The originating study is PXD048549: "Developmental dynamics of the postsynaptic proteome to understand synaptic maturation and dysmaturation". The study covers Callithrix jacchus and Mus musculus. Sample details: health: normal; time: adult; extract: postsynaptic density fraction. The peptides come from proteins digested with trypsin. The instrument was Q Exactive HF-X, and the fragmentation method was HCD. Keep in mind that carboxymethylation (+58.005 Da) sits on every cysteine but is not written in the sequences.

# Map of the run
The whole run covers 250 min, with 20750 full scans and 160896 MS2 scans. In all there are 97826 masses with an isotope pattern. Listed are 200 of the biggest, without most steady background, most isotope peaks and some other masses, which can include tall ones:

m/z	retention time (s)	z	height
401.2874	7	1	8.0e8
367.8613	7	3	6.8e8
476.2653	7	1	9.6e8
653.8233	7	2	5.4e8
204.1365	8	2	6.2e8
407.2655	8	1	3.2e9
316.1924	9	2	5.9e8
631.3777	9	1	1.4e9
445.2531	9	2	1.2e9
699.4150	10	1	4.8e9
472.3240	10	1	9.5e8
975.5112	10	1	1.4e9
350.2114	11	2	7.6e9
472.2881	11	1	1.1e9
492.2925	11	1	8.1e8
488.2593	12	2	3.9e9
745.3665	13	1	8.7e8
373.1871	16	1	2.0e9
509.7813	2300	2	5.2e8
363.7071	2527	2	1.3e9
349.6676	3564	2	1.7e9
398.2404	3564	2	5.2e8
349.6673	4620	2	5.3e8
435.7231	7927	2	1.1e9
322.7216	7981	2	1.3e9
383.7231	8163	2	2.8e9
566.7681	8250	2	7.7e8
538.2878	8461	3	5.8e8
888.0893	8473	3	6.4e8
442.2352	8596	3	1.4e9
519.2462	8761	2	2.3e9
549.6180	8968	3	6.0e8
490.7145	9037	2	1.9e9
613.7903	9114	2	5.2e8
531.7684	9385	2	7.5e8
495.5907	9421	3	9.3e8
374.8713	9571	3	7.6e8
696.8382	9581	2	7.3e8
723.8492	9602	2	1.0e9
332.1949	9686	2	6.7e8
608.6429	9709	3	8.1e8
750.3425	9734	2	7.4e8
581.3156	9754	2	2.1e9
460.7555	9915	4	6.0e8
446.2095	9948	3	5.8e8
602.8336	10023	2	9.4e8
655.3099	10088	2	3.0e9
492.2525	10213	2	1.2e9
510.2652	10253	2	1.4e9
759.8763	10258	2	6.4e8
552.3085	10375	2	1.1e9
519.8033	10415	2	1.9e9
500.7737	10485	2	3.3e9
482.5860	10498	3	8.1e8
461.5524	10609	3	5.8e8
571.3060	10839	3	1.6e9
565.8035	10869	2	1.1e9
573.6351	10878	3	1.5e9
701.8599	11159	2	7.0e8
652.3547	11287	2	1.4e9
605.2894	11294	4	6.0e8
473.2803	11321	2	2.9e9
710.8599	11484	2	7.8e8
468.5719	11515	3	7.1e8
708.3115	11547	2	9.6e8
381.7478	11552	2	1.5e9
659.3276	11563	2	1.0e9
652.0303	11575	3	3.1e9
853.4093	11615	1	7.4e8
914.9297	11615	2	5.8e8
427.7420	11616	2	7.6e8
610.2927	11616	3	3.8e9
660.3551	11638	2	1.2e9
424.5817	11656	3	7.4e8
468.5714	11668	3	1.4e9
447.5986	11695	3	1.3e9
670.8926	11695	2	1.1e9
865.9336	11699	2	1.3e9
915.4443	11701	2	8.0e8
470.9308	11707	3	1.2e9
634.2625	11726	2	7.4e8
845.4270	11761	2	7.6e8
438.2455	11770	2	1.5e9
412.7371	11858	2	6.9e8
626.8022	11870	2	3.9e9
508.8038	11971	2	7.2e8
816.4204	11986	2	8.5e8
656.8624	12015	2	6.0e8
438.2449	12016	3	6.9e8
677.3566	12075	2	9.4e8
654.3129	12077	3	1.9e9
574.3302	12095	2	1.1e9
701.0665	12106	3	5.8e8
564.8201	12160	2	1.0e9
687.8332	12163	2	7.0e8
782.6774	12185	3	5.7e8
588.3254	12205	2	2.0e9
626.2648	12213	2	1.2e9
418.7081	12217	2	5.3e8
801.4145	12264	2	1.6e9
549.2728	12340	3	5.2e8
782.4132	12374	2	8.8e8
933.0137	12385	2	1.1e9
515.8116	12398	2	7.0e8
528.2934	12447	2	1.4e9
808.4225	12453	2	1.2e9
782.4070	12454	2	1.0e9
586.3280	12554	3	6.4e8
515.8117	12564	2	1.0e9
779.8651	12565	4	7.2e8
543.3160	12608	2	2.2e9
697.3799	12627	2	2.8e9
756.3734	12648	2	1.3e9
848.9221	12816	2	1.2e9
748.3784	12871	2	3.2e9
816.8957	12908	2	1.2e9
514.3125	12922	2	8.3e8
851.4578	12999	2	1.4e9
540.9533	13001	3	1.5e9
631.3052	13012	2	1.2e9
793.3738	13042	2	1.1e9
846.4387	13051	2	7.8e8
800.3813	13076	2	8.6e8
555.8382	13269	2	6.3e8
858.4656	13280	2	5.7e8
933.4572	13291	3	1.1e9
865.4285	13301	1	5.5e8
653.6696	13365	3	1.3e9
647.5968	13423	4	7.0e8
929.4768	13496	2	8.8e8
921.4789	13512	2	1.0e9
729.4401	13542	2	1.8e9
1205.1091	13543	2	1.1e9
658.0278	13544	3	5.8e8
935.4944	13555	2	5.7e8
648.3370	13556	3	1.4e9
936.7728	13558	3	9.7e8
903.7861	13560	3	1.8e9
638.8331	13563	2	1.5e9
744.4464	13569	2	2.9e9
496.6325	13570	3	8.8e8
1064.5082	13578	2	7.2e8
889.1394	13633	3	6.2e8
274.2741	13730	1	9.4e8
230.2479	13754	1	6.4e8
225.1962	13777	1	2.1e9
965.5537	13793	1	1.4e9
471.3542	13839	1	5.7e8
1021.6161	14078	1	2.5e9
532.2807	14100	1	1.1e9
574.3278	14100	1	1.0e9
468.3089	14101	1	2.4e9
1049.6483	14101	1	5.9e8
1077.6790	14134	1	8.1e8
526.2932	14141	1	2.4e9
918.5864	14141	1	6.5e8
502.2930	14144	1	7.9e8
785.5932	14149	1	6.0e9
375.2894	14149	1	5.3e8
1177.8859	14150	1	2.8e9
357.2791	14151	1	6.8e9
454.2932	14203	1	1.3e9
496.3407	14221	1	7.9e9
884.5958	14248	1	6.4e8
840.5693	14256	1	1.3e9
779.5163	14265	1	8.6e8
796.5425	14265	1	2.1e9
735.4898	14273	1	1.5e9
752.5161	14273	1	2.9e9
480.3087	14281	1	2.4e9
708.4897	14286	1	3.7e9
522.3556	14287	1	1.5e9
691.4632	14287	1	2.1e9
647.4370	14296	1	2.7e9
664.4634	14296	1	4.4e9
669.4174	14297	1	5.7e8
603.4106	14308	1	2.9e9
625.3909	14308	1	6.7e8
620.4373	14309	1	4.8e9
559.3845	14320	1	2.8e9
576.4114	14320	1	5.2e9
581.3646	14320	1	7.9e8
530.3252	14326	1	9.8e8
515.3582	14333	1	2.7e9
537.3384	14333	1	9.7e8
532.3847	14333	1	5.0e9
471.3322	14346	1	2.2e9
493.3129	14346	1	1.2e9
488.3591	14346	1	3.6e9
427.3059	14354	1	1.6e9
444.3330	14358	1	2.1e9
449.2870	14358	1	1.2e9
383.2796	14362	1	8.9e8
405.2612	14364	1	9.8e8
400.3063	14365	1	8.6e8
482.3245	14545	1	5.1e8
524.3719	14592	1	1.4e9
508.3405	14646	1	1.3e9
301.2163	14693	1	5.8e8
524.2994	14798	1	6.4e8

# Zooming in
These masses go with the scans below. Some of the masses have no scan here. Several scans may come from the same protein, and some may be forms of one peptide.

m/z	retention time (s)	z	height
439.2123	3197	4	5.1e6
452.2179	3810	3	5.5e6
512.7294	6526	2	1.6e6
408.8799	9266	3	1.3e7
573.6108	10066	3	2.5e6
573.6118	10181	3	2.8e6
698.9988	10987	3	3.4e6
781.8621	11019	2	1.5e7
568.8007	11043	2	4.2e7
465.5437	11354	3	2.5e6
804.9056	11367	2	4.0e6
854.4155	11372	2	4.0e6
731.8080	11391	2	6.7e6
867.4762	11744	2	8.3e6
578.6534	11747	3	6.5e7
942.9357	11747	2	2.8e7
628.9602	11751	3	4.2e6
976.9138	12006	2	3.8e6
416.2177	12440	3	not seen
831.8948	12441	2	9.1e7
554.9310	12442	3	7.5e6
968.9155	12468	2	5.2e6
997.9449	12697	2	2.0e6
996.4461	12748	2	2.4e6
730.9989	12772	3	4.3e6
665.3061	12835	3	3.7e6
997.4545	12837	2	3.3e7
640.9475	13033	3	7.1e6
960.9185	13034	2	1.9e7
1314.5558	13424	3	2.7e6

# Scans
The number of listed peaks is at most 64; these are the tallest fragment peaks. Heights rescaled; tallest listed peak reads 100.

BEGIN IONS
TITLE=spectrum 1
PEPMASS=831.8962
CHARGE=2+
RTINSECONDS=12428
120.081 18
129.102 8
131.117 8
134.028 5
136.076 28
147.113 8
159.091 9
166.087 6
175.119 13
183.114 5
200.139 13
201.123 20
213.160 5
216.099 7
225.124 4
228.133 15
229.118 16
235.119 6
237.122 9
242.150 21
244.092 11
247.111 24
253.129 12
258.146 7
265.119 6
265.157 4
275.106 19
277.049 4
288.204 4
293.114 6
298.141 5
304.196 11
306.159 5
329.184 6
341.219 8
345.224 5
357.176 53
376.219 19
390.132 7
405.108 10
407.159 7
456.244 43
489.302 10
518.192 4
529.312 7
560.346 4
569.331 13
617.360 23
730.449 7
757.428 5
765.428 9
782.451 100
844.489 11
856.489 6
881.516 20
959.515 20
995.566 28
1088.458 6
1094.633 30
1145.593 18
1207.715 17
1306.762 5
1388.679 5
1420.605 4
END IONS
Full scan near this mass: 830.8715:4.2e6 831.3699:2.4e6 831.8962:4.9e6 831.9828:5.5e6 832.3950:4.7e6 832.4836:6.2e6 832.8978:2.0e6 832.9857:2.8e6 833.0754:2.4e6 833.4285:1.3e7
Top candidate: ICDQWDNLGALTQK
How sure: confident, 99%
Ions assigned: y_1-H2O at 129.102; y_1 at 147.113; Imm-W at 159.091; internal LGA at 242.150; a_2 at 247.111; y_2-NH3 at 258.146; b_2 at 275.106; y_3 at 376.219; b_3 at 390.132; internal CDQ at 405.108; y_4 at 489.302; b_4 at 518.192; y_5 at 560.346; y_6 at 617.360; y_7 at 730.449; y_8 at 844.489; y_9 at 959.515; y_10 at 1145.593; y_12 at 1388.679
Probable second peptide in the scan: DIQVIVNVPPTIQAR/2 at m/z 831.98, with y_1 at 175.119; b_2 at 229.118; b_3 at 357.176; b_4 at 456.244; b_5 at 569.331; y_7 at 782.451; y_8 at 881.516; y_9 at 995.566; y_10 at 1094.633; y_11 at 1207.715

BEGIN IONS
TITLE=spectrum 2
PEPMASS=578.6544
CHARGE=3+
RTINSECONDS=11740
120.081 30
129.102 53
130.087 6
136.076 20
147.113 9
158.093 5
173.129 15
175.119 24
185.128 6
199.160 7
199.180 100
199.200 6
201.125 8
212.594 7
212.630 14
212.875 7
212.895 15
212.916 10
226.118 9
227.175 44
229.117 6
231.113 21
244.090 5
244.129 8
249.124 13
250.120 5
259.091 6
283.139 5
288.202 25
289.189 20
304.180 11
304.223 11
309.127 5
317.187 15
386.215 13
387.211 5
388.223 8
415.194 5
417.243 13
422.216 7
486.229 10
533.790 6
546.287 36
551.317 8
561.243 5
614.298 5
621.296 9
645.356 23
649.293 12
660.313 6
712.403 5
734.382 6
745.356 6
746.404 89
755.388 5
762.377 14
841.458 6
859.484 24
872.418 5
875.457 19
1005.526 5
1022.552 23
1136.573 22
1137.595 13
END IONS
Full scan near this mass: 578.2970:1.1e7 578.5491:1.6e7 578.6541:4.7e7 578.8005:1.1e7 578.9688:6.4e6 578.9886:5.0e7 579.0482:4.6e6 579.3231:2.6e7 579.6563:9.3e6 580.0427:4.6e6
Top candidate: ILAGDKNYITVEELR
How sure: confident, 99%
Ions assigned: Imm-Y at 136.076; y_1-NH3 at 158.093; internal TV-CO at 173.129; y_1 at 175.119; internal LA at 185.128; a_2 at 199.180; internal TV at 201.125; b_2 at 227.175; internal VE at 229.117; internal DK at 244.129; internal EE at 259.091; y_2 at 288.202; internal GDKN at 415.194; y_3 at 417.243; y_4 at 546.287; y_5 at 645.356; b_7 at 712.403; y_6 at 746.404; y_7 at 859.484; b_8 at 875.457; y_8-NH3 at 1005.526; y_8 at 1022.552

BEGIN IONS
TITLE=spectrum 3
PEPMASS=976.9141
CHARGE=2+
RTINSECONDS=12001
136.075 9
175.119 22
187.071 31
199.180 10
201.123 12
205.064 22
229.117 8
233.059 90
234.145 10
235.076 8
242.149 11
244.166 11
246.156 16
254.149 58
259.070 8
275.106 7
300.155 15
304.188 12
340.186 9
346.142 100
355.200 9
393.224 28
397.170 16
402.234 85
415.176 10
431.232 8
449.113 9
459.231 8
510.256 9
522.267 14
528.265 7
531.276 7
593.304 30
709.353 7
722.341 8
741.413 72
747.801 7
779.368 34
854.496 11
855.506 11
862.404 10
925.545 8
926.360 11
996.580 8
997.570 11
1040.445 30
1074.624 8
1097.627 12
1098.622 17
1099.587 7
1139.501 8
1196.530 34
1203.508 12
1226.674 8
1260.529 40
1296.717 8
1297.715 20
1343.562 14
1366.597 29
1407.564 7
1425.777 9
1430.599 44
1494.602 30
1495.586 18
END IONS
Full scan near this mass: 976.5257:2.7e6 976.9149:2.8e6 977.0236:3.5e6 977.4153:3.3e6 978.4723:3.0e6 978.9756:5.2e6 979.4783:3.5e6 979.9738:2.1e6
Top candidate: ACLISM[Oxidation]GYNM[Oxidation]GEAEFAR
How sure: confident, 99%
Ions assigned: Imm-Y at 136.075; y_1 at 175.119; internal GE at 187.071; internal IS at 201.123; a_2 at 205.064; b_2 at 233.059; internal SM[Oxidation] at 235.076; y_2 at 246.156; internal CL at 275.106; b_3 at 346.142; y_3 at 393.224; a_4 at 431.232; b_4 at 459.231; y_4 at 522.267; y_5 at 593.304; y_6 at 722.341; y_13++ at 747.801; y_7 at 779.368; y_8-CH4SO at 862.404; y_9 at 1040.445; y_11-CH4SO at 1196.530; y_10 at 1203.508; y_11 at 1260.529; y_12-CH4SO at 1343.562; y_12 at 1407.564; y_13-CH4SO at 1430.599; y_13 at 1494.602
Probable second peptide in the scan: EVGELQAQTAALPLEPASK/2 at m/z 976.52, with b_2 at 229.117; y_2 at 234.145; y_4 at 402.234; b_5 at 528.265; y_5 at 531.276; y_7 at 741.413; y_8 at 854.496; y_13 at 1296.717

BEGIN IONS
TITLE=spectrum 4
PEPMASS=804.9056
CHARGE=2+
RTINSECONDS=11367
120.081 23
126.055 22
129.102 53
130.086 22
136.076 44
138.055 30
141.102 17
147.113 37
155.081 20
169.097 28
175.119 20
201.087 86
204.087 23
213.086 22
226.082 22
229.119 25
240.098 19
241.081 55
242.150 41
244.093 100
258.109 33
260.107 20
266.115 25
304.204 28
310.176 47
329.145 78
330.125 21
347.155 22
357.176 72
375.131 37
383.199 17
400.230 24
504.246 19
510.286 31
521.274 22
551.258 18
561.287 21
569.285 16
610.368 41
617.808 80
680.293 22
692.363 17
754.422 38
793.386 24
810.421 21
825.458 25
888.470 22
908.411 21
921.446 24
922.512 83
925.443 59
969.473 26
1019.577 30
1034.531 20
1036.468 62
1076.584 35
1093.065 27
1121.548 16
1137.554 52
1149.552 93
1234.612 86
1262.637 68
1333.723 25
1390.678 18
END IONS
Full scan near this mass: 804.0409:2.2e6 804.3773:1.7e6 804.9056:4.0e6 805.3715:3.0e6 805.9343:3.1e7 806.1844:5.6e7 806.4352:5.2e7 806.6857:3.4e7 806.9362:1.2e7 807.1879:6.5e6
Top candidate: IDQLEGDHQLIQEA
How sure: fairly confident, 90%
Ions assigned: y_2-H2O at 201.087; b_2 at 229.119; y_3-H2O at 329.145; y_3 at 347.155; b_3 at 357.176; y_11-H2O++ at 617.808; b_8 at 908.411; b_9 at 1036.468; b_10 at 1149.552; y_11-H2O at 1234.612; b_11 at 1262.637

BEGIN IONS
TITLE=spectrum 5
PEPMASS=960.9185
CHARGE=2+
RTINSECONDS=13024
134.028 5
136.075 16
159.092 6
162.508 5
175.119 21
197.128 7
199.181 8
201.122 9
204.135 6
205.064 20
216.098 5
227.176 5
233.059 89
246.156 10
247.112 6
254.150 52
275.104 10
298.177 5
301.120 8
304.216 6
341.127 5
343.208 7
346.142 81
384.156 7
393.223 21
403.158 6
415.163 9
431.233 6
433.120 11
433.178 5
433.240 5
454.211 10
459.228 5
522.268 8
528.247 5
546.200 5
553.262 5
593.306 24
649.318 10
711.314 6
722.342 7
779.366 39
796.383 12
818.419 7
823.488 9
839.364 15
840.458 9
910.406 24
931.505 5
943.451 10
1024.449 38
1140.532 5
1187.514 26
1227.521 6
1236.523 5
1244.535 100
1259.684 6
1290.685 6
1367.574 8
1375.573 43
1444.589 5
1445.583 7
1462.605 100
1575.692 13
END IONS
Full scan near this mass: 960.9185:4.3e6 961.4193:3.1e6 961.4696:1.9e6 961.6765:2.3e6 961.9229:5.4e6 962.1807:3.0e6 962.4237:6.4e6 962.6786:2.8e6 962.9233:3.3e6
Against scan 3, the neutral mass is about 31.99 Da lighter. The peaks in common include scan 3's b_4, y_1, y_2, y_3, y_4, y_5, y_6 and y_7. Shifted by that mass: scan 3's y_12 to 1375.573, y_13 to 1462.605.
Top candidate: ACLISMGYNMGEAEFAR
How sure: confident, 99%
Ions assigned: Imm-Y at 136.075; y_1 at 175.119; internal LI-CO at 199.181; internal IS at 201.122; a_2 at 205.064; internal LI at 227.176; b_2 at 233.059; y_2 at 246.156; internal CL-CO at 247.112; internal CL at 275.104; b_3 at 346.142; y_3 at 393.223; a_4 at 431.233; b_4 at 459.228; y_4 at 522.268; b_5-H2O at 528.247; y_5 at 593.306; y_6 at 722.342; y_7 at 779.366; y_8 at 910.406; y_9 at 1024.449; y_10 at 1187.514; y_11 at 1244.535; y_12 at 1375.573; y_13-H2O at 1444.589; y_13-NH3 at 1445.583; y_13 at 1462.605; y_14 at 1575.692

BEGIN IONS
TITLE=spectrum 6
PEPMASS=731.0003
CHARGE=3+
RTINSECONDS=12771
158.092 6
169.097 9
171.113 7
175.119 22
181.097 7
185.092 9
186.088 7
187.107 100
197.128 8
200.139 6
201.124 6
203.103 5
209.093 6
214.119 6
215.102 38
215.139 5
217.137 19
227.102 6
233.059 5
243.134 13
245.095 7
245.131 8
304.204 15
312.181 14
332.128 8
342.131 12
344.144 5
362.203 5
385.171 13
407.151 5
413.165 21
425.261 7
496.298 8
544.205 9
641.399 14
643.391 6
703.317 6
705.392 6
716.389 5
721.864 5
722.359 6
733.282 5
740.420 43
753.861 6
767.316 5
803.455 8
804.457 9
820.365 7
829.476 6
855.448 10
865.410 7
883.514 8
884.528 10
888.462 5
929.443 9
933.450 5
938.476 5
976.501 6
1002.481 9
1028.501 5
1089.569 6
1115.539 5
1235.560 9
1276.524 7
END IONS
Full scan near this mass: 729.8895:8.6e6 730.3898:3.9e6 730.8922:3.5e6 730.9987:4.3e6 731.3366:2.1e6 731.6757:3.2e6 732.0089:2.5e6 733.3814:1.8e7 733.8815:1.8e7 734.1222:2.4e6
Top candidate: DVEPEDPM[Oxidation]FLM[Oxidation]DPFAIHR
How sure: confident, 99%
Ions assigned: y_1-NH3 at 158.092; y_1 at 175.119; a_2 at 187.107; internal EP-H2O at 209.093; b_2 at 215.102; internal EP at 227.102; internal PM[Oxidation] at 245.095; y_2 at 312.181; internal PED at 342.131; b_3 at 344.144; y_6-NH3++ at 362.203; y_3 at 425.261; y_4 at 496.298; y_12-CH4SO++ at 721.864; internal PEDPM[Oxidation]F at 733.282; y_6 at 740.420; y_12++ at 753.861; y_7 at 855.448; y_8-CH4SO at 938.476; y_8 at 1002.481

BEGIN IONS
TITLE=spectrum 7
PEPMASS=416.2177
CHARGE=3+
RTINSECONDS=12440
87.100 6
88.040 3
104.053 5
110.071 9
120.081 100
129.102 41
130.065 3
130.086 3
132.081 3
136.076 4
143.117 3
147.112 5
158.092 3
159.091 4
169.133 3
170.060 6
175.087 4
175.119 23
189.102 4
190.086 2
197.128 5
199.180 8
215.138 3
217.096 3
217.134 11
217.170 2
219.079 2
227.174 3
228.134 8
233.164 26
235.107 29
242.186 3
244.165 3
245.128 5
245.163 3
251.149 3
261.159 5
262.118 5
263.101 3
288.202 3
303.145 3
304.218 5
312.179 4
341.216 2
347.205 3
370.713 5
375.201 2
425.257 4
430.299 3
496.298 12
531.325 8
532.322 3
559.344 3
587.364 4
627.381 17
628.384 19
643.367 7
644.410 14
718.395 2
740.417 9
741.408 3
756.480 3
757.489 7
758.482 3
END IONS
Against scan 6, this peptide measures about 944.35 Da lighter. Shared peaks include scan 6's y_1, y_2, y_3, y_4 and y_6.
Top candidate: FLMDPFAIHR
How sure: confident, 99%
Ions assigned: Imm-D at 88.040; Imm-M at 104.053; Imm-H at 110.071; Imm-F at 120.081; y_1-NH3 at 158.092; y_1 at 175.119; internal PF-CO at 217.134; a_2 at 233.164; internal PF at 245.128; internal IH at 251.149; b_2 at 261.159; y_2 at 312.179; y_6++ at 370.713; y_3 at 425.257; y_4 at 496.298; y_5 at 643.367; y_6 at 740.417

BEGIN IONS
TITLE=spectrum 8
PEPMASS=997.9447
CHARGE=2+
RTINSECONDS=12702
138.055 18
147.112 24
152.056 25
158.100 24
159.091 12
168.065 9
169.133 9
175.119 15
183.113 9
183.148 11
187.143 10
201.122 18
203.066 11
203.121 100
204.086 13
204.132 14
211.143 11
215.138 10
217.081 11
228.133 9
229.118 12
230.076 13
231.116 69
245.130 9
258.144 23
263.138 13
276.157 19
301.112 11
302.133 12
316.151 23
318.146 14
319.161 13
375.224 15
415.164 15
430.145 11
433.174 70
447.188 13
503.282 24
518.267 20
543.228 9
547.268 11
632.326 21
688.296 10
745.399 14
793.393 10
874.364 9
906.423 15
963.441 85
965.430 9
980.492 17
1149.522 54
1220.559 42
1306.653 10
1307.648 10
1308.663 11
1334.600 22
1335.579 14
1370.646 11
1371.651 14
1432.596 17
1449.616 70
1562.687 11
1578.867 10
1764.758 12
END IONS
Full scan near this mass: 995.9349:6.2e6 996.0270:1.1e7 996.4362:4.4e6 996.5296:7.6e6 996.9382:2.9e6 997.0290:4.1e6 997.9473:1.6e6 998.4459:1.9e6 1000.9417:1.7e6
Top candidate: MVSDINN[Deamidated]AWGCLEQVEK
How sure: tentative, 60%
Also possible: MVSDIN[Deamidated]NAWGCLEQVEK (tentative, 40%)
These differ only in where the modification sits.
Ions assigned (best match): y_1 at 147.112; Imm-W at 159.091; internal DI-CO at 201.122; internal SD at 203.066; a_2 at 203.121; internal IN at 228.133; internal DI at 229.118; internal NN[Deamidated] at 230.076; b_2 at 231.116; y_2-H2O at 258.144; y_2 at 276.157; internal NN[Deamidated]A at 301.112; internal VSD at 302.133; internal SDI at 316.151; b_3 at 318.146; y_3 at 375.224; b_4-H2O at 415.164; b_4 at 433.174; y_4 at 503.282; y_5 at 632.326; y_6 at 745.399; y_15-NH3++ at 874.364; y_7 at 906.423; y_8 at 963.441; y_9 at 1149.522; y_10 at 1220.559; y_11 at 1335.579; y_12-NH3 at 1432.596; y_12 at 1449.616; y_13 at 1562.687; y_15 at 1764.758

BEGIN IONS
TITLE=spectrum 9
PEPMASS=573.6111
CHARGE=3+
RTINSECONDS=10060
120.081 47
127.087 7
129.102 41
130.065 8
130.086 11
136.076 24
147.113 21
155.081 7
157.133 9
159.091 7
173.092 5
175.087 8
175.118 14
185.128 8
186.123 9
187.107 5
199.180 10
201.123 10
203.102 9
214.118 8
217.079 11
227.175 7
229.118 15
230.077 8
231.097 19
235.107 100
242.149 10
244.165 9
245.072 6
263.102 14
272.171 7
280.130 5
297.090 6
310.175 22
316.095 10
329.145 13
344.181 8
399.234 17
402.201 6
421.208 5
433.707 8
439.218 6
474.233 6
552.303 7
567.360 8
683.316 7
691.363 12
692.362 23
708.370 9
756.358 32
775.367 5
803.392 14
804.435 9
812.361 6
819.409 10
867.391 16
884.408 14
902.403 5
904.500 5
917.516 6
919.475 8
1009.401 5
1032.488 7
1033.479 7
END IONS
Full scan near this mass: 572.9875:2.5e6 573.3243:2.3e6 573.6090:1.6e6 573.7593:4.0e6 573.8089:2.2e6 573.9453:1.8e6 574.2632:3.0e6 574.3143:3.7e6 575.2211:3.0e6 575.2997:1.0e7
Top candidate: RELPPDQAEYCIAR
How sure: fairly confident, 90%
Ions assigned: Imm-Y at 136.076; y_1 at 175.118; b_3 at 399.234; y_5 at 683.316; b_6 at 708.370; y_6 at 812.361

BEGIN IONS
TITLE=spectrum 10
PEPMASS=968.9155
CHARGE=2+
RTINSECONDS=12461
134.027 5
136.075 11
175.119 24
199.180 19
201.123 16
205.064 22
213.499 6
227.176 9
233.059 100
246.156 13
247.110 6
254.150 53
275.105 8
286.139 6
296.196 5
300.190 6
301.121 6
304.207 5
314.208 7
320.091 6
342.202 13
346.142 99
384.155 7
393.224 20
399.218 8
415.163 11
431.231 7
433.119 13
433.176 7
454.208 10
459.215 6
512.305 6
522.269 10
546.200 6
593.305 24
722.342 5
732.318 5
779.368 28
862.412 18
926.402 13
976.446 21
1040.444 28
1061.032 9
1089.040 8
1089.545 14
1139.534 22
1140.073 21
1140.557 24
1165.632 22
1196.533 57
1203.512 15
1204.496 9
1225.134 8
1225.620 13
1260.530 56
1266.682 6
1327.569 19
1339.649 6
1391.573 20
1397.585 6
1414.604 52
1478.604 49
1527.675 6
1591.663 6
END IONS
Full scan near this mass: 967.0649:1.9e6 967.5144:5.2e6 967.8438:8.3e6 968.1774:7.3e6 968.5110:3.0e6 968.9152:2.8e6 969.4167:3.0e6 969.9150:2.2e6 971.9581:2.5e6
Relative to scan 3, this peptide measures about 16.00 Da lighter. Recurring here: scan 3's y_3, y_4, y_5, y_6, y_7, y_9, y_10 and y_11. Shifted by that mass: that scan's y_12 to 1391.573, y_13 to 1478.604.
Top candidate: ACLISMGYNM[Oxidation]GEAEFAR
How sure: confident, 99%
Ions assigned: Imm-Y at 136.075; y_1 at 175.119; internal LI-CO at 199.180; internal IS at 201.123; a_2 at 205.064; internal LI at 227.176; b_2 at 233.059; y_2 at 246.156; internal CL-CO at 247.110; internal CL at 275.105; internal LIS-H2O at 296.196; internal LIS at 314.208; b_3 at 346.142; y_3 at 393.224; y_4 at 522.269; y_5 at 593.305; y_6 at 722.342; y_7 at 779.368; y_8 at 926.402; y_9-CH4SO at 976.446; y_9 at 1040.444; y_11-CH4SO at 1196.533; y_10 at 1203.512; y_11 at 1260.530; y_12-CH4SO at 1327.569; y_12 at 1391.573; y_13-CH4SO at 1414.604; y_13 at 1478.604

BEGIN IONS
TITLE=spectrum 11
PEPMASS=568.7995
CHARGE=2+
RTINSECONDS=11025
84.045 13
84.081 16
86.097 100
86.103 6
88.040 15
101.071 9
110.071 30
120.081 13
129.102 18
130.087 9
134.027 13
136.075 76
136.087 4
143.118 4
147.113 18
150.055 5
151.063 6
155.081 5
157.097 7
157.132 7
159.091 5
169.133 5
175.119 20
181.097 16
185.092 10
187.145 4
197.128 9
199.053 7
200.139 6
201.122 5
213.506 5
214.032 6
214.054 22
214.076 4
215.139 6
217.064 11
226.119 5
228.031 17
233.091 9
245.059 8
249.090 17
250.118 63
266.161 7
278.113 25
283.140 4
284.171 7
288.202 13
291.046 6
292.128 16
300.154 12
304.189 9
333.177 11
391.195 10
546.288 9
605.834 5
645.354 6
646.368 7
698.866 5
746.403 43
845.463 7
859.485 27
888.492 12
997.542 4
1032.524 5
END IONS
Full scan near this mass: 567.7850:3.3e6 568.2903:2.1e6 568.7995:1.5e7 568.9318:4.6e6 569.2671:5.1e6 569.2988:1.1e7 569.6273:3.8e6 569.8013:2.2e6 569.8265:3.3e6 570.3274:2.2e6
Against scan 2, the neutral mass is about 597.36 Da lighter. Recurring here: that scan's y_1, y_2, y_4, y_5, y_6 and y_7.
Top candidate: NYITVEELR
How sure: confident, 99%
Ions assigned: Imm-E-H2O at 84.045; Imm-L/I at 86.097; Imm-Y at 136.075; y_1 at 175.119; internal IT-CO at 187.145; internal IT-H2O at 197.128; internal TV at 201.122; internal IT at 215.139; a_2 at 250.118; b_2 at 278.113; y_2 at 288.202; b_3 at 391.195; y_4 at 546.288; y_5 at 645.354; y_6 at 746.403; y_7 at 859.485

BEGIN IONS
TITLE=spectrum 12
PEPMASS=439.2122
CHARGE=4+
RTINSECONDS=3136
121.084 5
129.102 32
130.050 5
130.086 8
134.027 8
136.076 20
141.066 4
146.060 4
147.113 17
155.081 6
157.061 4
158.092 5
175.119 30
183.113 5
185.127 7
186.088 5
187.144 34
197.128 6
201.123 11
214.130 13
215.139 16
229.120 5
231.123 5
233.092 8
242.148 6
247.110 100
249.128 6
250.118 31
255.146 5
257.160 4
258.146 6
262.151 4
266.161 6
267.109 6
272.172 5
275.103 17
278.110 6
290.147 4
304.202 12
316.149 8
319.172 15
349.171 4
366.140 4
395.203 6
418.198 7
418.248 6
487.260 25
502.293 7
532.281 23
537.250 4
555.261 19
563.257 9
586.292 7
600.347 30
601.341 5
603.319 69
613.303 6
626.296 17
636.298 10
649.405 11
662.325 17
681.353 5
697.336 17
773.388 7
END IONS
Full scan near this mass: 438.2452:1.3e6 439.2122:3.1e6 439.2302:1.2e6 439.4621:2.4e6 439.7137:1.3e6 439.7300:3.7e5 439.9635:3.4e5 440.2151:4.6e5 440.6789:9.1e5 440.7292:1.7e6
Top candidate: KHEAFESDLAAHQDR
How sure: confident, 99%
Ions assigned: y_1-NH3 at 158.092; y_1 at 175.119; b_2 at 266.161; y_2 at 290.147; y_6++ at 349.171; b_3 at 395.203; y_3 at 418.198; y_4-H2O at 537.250; y_4 at 555.261; b_5 at 613.303; y_5 at 626.296; y_6 at 697.336

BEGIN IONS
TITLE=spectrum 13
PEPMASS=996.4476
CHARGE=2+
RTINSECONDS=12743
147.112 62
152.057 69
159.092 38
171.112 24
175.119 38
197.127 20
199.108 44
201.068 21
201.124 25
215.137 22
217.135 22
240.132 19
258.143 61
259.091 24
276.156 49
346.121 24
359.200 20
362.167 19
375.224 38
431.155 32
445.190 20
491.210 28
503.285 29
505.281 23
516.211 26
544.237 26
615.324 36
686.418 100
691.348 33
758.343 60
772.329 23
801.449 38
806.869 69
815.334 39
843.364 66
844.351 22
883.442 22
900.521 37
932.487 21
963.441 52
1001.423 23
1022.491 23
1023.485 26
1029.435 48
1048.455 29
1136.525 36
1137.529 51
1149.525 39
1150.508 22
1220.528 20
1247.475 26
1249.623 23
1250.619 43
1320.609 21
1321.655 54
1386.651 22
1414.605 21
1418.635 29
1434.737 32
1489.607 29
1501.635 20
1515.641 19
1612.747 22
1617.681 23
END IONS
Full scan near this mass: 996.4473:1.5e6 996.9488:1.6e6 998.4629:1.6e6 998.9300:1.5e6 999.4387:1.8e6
Top candidate: M[Oxidation]VS[Dehydrated]DINNAWGCLEQVEK
How sure: leaning, 70%
Also possible: M[Oxidation]VSD[Dehydrated]INNAWGCLEQVEK (doubtful, 10%)
These differ only in where the modification sits.
Ions assigned (best match): y_1 at 147.112; Imm-W at 159.092; y_2-H2O at 258.143; y_2 at 276.156; y_3 at 375.224; b_4 at 431.155; y_4 at 503.285; b_5 at 544.237; b_7 at 772.329; b_8 at 843.364; y_8 at 963.441; b_9 at 1029.435; y_9 at 1149.525; b_11 at 1247.475; b_13 at 1489.607; b_14 at 1617.681

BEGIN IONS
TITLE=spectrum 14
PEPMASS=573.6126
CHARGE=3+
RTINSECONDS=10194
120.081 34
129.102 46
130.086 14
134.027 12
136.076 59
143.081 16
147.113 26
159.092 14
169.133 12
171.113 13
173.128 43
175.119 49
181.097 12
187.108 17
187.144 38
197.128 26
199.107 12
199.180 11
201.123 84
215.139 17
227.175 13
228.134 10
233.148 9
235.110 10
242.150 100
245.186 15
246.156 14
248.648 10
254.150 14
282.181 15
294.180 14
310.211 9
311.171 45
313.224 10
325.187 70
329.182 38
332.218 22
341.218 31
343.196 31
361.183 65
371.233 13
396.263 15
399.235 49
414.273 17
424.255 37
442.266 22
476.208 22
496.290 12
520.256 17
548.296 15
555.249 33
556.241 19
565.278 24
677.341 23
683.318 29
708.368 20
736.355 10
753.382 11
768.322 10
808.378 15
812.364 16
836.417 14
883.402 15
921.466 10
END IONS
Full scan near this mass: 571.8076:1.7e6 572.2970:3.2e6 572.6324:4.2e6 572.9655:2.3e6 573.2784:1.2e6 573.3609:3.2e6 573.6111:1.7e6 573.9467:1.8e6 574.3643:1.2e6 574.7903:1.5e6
The same precursor as scan 9, but 2 min later. The peaks in common include scan 9's b_3, b_6, y_1, y_5 and y_6.
Top candidate: RELPPDQAEYCIAR
How sure: confident, 99%
Ions assigned: Imm-Y at 136.076; y_1 at 175.119; y_2 at 246.156; b_4++ at 248.648; b_3 at 399.235; b_4 at 496.290; y_4 at 520.256; y_5 at 683.318; b_6 at 708.368; y_6 at 812.364; y_7 at 883.402

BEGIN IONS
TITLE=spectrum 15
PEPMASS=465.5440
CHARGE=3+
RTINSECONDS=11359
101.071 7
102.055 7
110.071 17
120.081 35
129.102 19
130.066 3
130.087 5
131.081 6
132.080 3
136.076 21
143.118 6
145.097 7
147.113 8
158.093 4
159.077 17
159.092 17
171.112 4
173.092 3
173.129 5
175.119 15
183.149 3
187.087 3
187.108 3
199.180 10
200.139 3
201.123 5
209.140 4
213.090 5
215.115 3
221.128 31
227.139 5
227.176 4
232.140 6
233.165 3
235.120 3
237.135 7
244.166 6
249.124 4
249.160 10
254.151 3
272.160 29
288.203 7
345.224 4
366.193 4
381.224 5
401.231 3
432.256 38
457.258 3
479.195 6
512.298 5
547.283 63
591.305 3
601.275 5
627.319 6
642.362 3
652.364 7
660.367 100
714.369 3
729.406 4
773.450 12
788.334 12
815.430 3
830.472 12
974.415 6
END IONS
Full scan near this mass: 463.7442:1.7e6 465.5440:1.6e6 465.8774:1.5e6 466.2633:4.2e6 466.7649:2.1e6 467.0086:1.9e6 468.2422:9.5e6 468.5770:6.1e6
Top candidate: TFTAWCN[Deamidated]SHLR
How sure: fairly confident, 95%
Ions assigned: Imm-H at 110.071; Imm-F at 120.081; y_1-NH3 at 158.093; Imm-W at 159.092; y_1 at 175.119; a_2 at 221.128; b_2 at 249.124; y_2 at 288.203; y_7-NH3++ at 479.195; y_4 at 512.298; y_5 at 627.319; y_6 at 788.334; y_7 at 974.415

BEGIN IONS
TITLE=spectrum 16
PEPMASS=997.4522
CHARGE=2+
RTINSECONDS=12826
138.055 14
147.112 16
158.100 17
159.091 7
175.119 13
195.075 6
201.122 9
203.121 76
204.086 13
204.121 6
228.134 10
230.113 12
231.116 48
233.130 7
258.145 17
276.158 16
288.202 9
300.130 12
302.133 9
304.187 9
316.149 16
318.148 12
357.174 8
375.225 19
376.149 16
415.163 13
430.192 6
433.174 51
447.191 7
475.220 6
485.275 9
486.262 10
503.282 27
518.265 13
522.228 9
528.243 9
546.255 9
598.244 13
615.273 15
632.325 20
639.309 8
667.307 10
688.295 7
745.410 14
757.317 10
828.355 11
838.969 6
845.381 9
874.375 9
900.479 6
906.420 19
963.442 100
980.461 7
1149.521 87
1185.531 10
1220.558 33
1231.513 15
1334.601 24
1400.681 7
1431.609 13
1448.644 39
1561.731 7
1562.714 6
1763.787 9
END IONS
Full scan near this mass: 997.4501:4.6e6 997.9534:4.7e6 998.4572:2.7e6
Top candidate: MVSDINNAWGCLEQVEK
How sure: confident, 99%
Ions assigned: y_1 at 147.112; Imm-W at 159.091; a_2 at 203.121; internal IN at 228.134; b_2 at 231.116; y_2-H2O at 258.145; y_2 at 276.158; internal NNA at 300.130; internal VSD at 302.133; internal SDI at 316.149; b_3 at 318.148; internal EQV at 357.174; y_3 at 375.225; b_4-H2O at 415.163; internal SDIN at 430.192; b_4 at 433.174; y_4-H2O at 485.275; y_4 at 503.282; a_5 at 518.265; b_5-H2O at 528.243; b_5 at 546.255; y_5 at 632.325; y_6 at 745.410; b_7-NH3 at 757.317; b_8-NH3 at 828.355; b_8 at 845.381; y_7 at 906.420; y_8 at 963.442; y_9 at 1149.521; y_10 at 1220.558; y_11 at 1334.601; y_12-NH3 at 1431.609; y_12 at 1448.644; y_13 at 1561.731; y_15 at 1763.787

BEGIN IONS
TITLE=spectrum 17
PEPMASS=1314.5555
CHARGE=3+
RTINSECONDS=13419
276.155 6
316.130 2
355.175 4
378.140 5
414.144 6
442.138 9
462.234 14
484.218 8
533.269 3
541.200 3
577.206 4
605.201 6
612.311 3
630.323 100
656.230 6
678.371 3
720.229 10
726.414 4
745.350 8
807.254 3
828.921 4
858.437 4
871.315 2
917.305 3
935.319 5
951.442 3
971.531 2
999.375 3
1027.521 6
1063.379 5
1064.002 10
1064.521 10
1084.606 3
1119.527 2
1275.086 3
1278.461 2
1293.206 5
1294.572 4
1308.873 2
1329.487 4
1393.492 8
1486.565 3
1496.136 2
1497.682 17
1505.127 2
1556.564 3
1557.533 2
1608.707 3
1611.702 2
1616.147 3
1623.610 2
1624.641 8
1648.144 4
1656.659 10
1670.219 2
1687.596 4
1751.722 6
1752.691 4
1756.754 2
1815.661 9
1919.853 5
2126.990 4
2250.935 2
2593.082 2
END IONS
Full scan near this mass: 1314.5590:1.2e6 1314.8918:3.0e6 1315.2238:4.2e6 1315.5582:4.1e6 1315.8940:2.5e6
Top candidate: [Acetyl]-M[Oxidation]DHYDSQQTNDYMQPEEDWDRDLLLDPAWEK
How sure: confident, 99%
Ions assigned: y_2 at 276.155; internal WE at 316.130; internal PAW at 355.175; b_3-CH4SO at 378.140; a_3 at 414.144; b_3 at 442.138; y_3 at 462.234; internal PAWE at 484.218; y_4 at 533.269; b_4-CH4SO at 541.200; a_4 at 577.206; b_4 at 605.201; y_5-H2O at 612.311; y_5 at 630.323; b_5-CH4SO at 656.230; y_11++ at 678.371; b_5 at 720.229; y_6 at 745.350; b_6 at 807.254; y_13++ at 828.921; y_7 at 858.437; b_7-CH4SO at 871.315; b_7-H2O at 917.305; b_7 at 935.319; b_8-CH4SO at 999.375; b_8 at 1063.379; y_17++ at 1064.002; y_9 at 1084.606; y_18-NH3++ at 1119.527; y_20++ at 1275.086; b_10 at 1278.461; p-NH3+++ at 1308.873; b_11-CH4SO at 1329.487; b_11 at 1393.492; b_12 at 1556.564; y_26++ at 1611.702; b_26-NH3++ at 1648.144; b_26++ at 1656.659; b_13 at 1687.596; b_14 at 1815.661; y_17 at 2126.990

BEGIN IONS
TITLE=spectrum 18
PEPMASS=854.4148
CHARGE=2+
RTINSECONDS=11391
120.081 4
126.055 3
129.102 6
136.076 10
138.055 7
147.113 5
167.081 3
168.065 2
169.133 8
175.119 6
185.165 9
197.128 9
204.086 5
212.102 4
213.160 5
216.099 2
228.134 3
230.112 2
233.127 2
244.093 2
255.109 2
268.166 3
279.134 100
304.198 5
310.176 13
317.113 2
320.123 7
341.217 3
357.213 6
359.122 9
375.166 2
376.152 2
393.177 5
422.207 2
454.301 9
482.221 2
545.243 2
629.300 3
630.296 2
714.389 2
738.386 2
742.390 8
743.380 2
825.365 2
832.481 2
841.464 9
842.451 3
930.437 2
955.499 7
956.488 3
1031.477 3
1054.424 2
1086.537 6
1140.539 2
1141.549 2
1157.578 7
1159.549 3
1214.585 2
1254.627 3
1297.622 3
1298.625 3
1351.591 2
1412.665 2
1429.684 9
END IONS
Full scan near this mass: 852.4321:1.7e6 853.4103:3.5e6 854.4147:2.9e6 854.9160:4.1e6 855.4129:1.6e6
Top candidate: IVQTYHVNMAGTNPY
How sure: confident, 99%
Ions assigned: Imm-Y at 136.076; a_2 at 185.165; internal NP at 212.102; b_2 at 213.160; internal TN at 216.099; internal VQ at 228.134; internal QT at 230.112; y_2 at 279.134; b_3 at 341.217; y_3-H2O at 375.166; y_3-NH3 at 376.152; y_3 at 393.177; internal HVNM at 482.221; a_6 at 714.389; b_6 at 742.390; b_7 at 841.464; b_8 at 955.499; b_9 at 1086.537; b_10-NH3 at 1140.539; b_10-NH3 M+1 at 1141.549; b_10 at 1157.578; b_11 at 1214.585; b_12-H2O at 1297.622; b_12-NH3 at 1298.625; b_13-NH3 at 1412.665; b_13 at 1429.684

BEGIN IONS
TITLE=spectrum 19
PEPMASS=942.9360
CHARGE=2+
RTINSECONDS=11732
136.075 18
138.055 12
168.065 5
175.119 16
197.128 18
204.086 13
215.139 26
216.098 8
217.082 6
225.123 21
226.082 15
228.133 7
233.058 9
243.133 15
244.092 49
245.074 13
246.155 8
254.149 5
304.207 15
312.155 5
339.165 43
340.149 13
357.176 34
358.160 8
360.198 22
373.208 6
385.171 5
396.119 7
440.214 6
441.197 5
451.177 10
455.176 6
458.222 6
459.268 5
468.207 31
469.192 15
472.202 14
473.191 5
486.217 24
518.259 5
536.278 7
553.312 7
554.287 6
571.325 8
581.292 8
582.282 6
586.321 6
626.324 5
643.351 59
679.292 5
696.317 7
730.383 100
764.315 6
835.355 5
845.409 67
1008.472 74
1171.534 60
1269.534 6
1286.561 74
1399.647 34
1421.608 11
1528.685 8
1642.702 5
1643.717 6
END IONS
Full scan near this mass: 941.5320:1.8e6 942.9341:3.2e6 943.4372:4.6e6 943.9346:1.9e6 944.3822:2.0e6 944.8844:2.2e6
Top candidate: ELNELDYYDSPSVNAR
How sure: confident, 99%
Ions assigned: Imm-Y at 136.075; y_1 at 175.119; a_2 at 215.139; internal NE-CO at 216.098; b_2-H2O at 225.123; internal NE-H2O at 226.082; internal LN at 228.133; b_2 at 243.133; internal NE at 244.092; y_2 at 246.155; b_3-H2O at 339.165; b_3-NH3 at 340.149; b_3 at 357.176; internal ELD at 358.160; y_3 at 360.198; a_4 at 458.222; y_4 at 459.268; b_4-H2O at 468.207; b_4-NH3 at 469.192; internal NELD at 472.202; b_4 at 486.217; b_5-H2O at 581.292; y_6-NH3 at 626.324; y_6 at 643.351; b_6-H2O at 696.317; y_7 at 730.383; y_8 at 845.409; y_9 at 1008.472; y_10 at 1171.534; y_11-NH3 at 1269.534; y_11 at 1286.561; y_12 at 1399.647; y_13 at 1528.685

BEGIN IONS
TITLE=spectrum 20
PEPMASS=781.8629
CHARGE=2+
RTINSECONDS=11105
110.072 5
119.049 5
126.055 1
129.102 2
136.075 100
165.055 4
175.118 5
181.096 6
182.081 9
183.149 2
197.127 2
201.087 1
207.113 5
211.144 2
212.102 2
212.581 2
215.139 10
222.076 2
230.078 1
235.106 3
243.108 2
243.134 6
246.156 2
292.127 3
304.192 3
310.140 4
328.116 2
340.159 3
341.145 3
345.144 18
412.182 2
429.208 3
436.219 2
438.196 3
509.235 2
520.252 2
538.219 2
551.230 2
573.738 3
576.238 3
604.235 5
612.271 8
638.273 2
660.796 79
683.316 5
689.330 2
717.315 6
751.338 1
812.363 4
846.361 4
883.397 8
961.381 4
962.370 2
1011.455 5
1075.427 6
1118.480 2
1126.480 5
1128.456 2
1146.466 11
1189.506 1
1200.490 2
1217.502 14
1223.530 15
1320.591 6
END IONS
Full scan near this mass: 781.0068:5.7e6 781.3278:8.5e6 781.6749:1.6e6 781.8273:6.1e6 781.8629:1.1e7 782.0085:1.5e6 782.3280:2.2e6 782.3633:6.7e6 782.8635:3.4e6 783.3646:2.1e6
Compared with scan 9, the neutral mass is about 156.10 Da lighter. Recurring here: scan 9's y_1, y_5 and y_6. Shifted by that mass: that scan's b_3 to 243.134 (b_2 here).
Top candidate: ELPPDQAEYCIAR
How sure: confident, 99%
Ions assigned: Imm-Y at 136.075; y_1 at 175.118; internal LP-CO at 183.149; internal AE at 201.087; internal LP at 211.144; a_2 at 215.139; b_2 at 243.134; y_2 at 246.156; internal PPD at 310.140; internal PDQ at 341.145; internal PDQA at 412.182; internal PPDQ at 438.196; internal PPDQA at 509.235; y_4 at 520.252; y_10++ at 612.271; internal PPDQAE at 638.273; y_11++ at 660.796; y_5 at 683.316; y_6 at 812.363; y_7 at 883.397; y_8 at 1011.455; y_9 at 1126.480; y_10 at 1223.530; y_11 at 1320.591

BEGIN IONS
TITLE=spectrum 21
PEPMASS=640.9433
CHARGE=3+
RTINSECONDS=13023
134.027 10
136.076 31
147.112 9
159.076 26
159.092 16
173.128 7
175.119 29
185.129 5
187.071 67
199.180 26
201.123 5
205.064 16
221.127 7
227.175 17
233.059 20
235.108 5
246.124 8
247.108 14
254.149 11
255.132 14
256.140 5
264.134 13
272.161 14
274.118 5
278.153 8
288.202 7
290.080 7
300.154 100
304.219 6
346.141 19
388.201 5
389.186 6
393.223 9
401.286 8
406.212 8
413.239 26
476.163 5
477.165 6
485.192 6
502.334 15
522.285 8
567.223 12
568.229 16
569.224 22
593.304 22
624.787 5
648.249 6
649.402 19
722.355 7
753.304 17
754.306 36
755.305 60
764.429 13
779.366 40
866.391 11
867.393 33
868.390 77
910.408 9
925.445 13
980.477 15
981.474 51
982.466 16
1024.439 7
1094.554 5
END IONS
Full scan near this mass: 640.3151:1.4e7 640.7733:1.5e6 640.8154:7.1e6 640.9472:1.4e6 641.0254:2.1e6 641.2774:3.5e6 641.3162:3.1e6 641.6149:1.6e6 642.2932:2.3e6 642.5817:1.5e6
Same neutral mass as scan 5, at another charge and at about the same time. The peaks in common include scan 5's b_2, b_3, y_1, y_3, y_5, y_7 and y_8.
Top candidate: ACLISMGYNMGEAEFAR
How sure: fairly confident, 90%
Ions assigned: Imm-Y at 136.076; y_1 at 175.119; a_2 at 205.064; b_2 at 233.059; b_3 at 346.141; y_3 at 393.223; y_5 at 593.304; y_7 at 779.366; y_8 at 910.408
Probable second peptide in the scan: DALLLWCQMK/2 at m/z 639.81, with y_1 at 147.112; b_2 at 187.071; y_2 at 278.153; b_3 at 300.154; y_3 at 406.212; b_4 at 413.239; y_4 at 567.223; y_5 at 753.304; y_6 at 866.391

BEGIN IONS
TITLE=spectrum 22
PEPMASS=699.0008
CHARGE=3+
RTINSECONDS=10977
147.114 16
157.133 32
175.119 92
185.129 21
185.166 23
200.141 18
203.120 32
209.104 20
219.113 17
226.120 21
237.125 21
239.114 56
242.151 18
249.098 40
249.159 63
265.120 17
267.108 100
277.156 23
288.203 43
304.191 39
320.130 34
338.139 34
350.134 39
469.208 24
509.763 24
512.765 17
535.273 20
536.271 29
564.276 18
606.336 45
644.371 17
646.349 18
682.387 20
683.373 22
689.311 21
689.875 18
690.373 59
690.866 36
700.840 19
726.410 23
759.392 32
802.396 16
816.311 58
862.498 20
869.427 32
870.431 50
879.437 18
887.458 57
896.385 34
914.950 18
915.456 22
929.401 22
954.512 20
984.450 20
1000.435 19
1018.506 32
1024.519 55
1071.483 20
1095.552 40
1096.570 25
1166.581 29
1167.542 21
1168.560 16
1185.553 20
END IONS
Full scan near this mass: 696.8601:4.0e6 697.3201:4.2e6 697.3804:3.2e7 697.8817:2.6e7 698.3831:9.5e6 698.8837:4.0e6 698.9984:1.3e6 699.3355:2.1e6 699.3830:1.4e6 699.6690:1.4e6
Top candidate: HEAFESDLAAHQDRVEQI
How sure: confident, 99%
Ions assigned: a_2 at 239.114; y_2-H2O at 242.151; b_2-H2O at 249.098; b_2 at 267.108; b_3-H2O at 320.130; b_3 at 338.139; y_8++ at 512.765; y_5 at 644.371; y_6 at 759.392; b_7 at 816.311; y_7-NH3 at 870.431; y_15++ at 879.437; y_7 at 887.458; y_16++ at 914.950; y_16++ M+1 at 915.456; b_8 at 929.401; b_9 at 1000.435; y_8 at 1024.519; b_10 at 1071.483; y_9 at 1095.552; y_10 at 1166.581

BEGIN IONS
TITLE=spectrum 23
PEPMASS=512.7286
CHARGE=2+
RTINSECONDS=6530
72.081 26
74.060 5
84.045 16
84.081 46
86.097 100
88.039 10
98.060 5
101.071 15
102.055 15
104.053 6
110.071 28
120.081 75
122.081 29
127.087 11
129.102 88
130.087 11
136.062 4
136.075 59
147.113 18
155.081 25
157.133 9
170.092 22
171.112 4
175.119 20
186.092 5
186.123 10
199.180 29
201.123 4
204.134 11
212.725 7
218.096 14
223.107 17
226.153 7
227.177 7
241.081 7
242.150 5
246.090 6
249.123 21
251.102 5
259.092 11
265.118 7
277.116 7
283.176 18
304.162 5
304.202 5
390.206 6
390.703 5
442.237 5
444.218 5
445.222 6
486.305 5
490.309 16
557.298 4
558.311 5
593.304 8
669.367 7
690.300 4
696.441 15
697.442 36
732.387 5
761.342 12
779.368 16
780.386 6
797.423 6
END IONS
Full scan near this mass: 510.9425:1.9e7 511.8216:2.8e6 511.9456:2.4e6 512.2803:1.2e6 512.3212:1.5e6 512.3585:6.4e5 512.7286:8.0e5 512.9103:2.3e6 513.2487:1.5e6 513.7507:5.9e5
Top candidate: NMGEAEFAR
How sure: doubtful, 30%
Ions assigned: Imm-E-H2O at 84.045; Imm-E at 102.055; Imm-M at 104.053; Imm-F at 120.081; y_1 at 175.119; a_2 at 218.096; b_2 at 246.090; y_5 at 593.304; y_7 at 779.368

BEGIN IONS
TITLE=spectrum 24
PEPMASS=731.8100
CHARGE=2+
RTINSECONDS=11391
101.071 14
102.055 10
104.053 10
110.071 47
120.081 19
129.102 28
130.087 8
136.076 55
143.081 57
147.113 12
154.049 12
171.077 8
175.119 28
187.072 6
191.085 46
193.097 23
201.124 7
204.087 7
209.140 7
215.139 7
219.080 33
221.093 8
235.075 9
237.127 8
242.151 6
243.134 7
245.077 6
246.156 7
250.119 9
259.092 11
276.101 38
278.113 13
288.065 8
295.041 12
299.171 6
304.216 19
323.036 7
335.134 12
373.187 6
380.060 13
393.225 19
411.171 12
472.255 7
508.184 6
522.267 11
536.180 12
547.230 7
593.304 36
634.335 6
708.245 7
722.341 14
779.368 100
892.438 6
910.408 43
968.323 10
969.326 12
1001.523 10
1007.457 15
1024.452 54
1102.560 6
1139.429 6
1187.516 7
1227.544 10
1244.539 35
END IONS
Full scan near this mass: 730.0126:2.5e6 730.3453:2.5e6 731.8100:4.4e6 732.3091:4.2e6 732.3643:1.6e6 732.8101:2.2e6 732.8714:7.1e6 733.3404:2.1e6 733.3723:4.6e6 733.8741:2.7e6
Relative to scan 21, the neutral mass is about 458.20 Da lighter. Shared peaks include that scan's y_1, y_3, y_5, y_7 and y_8.
Top candidate: SMGYNMGEAEFAR
How sure: confident, 99%
Ions assigned: Imm-E at 102.055; Imm-M at 104.053; Imm-F at 120.081; Imm-Y at 136.076; y_1 at 175.119; internal GE at 187.072; a_2 at 191.085; internal GY-CO at 193.097; b_2 at 219.080; internal GY at 221.093; y_2 at 246.156; internal YN-CO at 250.119; b_3 at 276.101; internal YN at 278.113; internal GYN at 335.134; y_3 at 393.225; y_4 at 522.267; b_5-NH3 at 536.180; y_5 at 593.304; y_6 at 722.341; y_7 at 779.368; y_8 at 910.408; y_9 at 1024.452; y_10 at 1187.516; y_11 at 1244.539

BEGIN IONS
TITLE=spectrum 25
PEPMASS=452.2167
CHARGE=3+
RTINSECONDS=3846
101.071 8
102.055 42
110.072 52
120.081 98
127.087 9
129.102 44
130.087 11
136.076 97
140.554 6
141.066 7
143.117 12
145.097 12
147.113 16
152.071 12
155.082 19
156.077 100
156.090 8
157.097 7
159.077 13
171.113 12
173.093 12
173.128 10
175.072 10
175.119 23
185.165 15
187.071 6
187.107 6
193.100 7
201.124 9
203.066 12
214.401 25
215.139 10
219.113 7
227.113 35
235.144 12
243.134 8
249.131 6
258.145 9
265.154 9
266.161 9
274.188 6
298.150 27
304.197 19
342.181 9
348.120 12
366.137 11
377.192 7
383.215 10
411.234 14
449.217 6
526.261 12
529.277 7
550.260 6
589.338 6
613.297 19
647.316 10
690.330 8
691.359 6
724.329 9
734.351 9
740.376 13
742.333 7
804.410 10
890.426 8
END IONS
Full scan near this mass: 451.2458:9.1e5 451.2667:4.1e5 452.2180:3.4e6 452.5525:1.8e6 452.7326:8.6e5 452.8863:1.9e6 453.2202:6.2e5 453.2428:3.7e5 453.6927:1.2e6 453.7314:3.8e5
Top candidate: KHEAFESDLAAH
How sure: confident, 99%
Ions assigned: Imm-E at 102.055; Imm-H at 110.072; Imm-F at 120.081; y_1 at 156.077; y_2 at 227.113; b_2-NH3 at 249.131; b_2 at 266.161; y_3 at 298.150; b_3-H2O at 377.192; y_4 at 411.234; b_4-NH3 at 449.217; y_5 at 526.261; y_6 at 613.297; y_7 at 742.333

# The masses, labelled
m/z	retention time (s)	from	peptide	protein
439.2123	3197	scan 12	KHEAFESDLAAHQDR	ACTN1 (or a close relative)
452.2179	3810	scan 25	KHEAFESDLAAH	ACTN1 (or a close relative)
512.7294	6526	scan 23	NMGEAEFAR (only a guess)	ACTN1, if the peptide is right
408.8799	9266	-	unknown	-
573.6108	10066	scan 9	RELPPDQAEYCIAR	ACTN1 (or a close relative)
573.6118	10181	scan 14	RELPPDQAEYCIAR	ACTN1 (or a close relative)
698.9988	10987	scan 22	HEAFESDLAAHQDRVEQI	ACTN1 (or a close relative)
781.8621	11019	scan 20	ELPPDQAEYCIAR	ACTN1 (or a close relative)
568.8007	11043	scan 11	NYITVEELR	ACTN1
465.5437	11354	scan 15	TFTAWCN[Deamidated]SHLR	ACTN1 (or a close relative)
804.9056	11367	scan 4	IDQLEGDHQLIQEA	ACTN1
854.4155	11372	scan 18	IVQTYHVNMAGTNPY	ACTN1
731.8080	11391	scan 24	SMGYNMGEAEFAR	ACTN1
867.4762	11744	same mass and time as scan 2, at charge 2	ILAGDKNYITVEELR	ACTN1
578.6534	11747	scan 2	ILAGDKNYITVEELR	ACTN1
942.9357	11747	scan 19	ELNELDYYDSPSVNAR	ACTN1
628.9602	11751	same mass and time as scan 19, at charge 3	ELNELDYYDSPSVNAR	ACTN1
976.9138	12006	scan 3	ACLISM[Oxidation]GYNM[Oxidation]GEAEFAR	ACTN1
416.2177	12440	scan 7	FLMDPFAIHR	Mlf2
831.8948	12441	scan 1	ICDQWDNLGALTQK	ACTN1
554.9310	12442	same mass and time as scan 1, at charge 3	ICDQWDNLGALTQK	ACTN1
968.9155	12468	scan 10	ACLISMGYNM[Oxidation]GEAEFAR	ACTN1
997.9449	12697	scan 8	MVSDINN[Deamidated]AWGCLEQVEK (site uncertain)	ACTN1
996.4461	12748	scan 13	M[Oxidation]VS[Dehydrated]DINNAWGCLEQVEK (site uncertain)	ACTN1
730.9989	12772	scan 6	DVEPEDPM[Oxidation]FLM[Oxidation]DPFAIHR	Mlf2
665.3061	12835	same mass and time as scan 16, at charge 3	MVSDINNAWGCLEQVEK	ACTN1
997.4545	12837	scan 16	MVSDINNAWGCLEQVEK	ACTN1
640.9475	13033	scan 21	ACLISMGYNMGEAEFAR	ACTN1
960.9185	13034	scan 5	ACLISMGYNMGEAEFAR	ACTN1
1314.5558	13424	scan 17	[Acetyl]-M[Oxidation]DHYDSQQTNDYMQPEEDWDRDLLLDPAWEK	ACTN1

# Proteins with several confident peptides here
- Scans 1, 2, 3, 4, 5, 8, 9, 10, 11, 12, 13, 14, 15, 16, 17, 18, 19, 20, 21, 22, 24 and 25: 16 peptides of Actinin alpha 1 (ACTN1, A0A8I3WBM7). These scans cover residues 1-31, 36-46, 360-376, 436-454, 460-475, 479-492, 578-592, 685-698, 937-953 and 994-1022 of its 1051 residues. 6 of the peptides could also come from a close relative. Scan 23 may belong here too.
- Scans 6 and 7: 2 peptides of Myeloid leukemia factor 2 (Mlf2, Q99KX1, Mus musculus). These scans cover residues 7-24 of its 247 residues.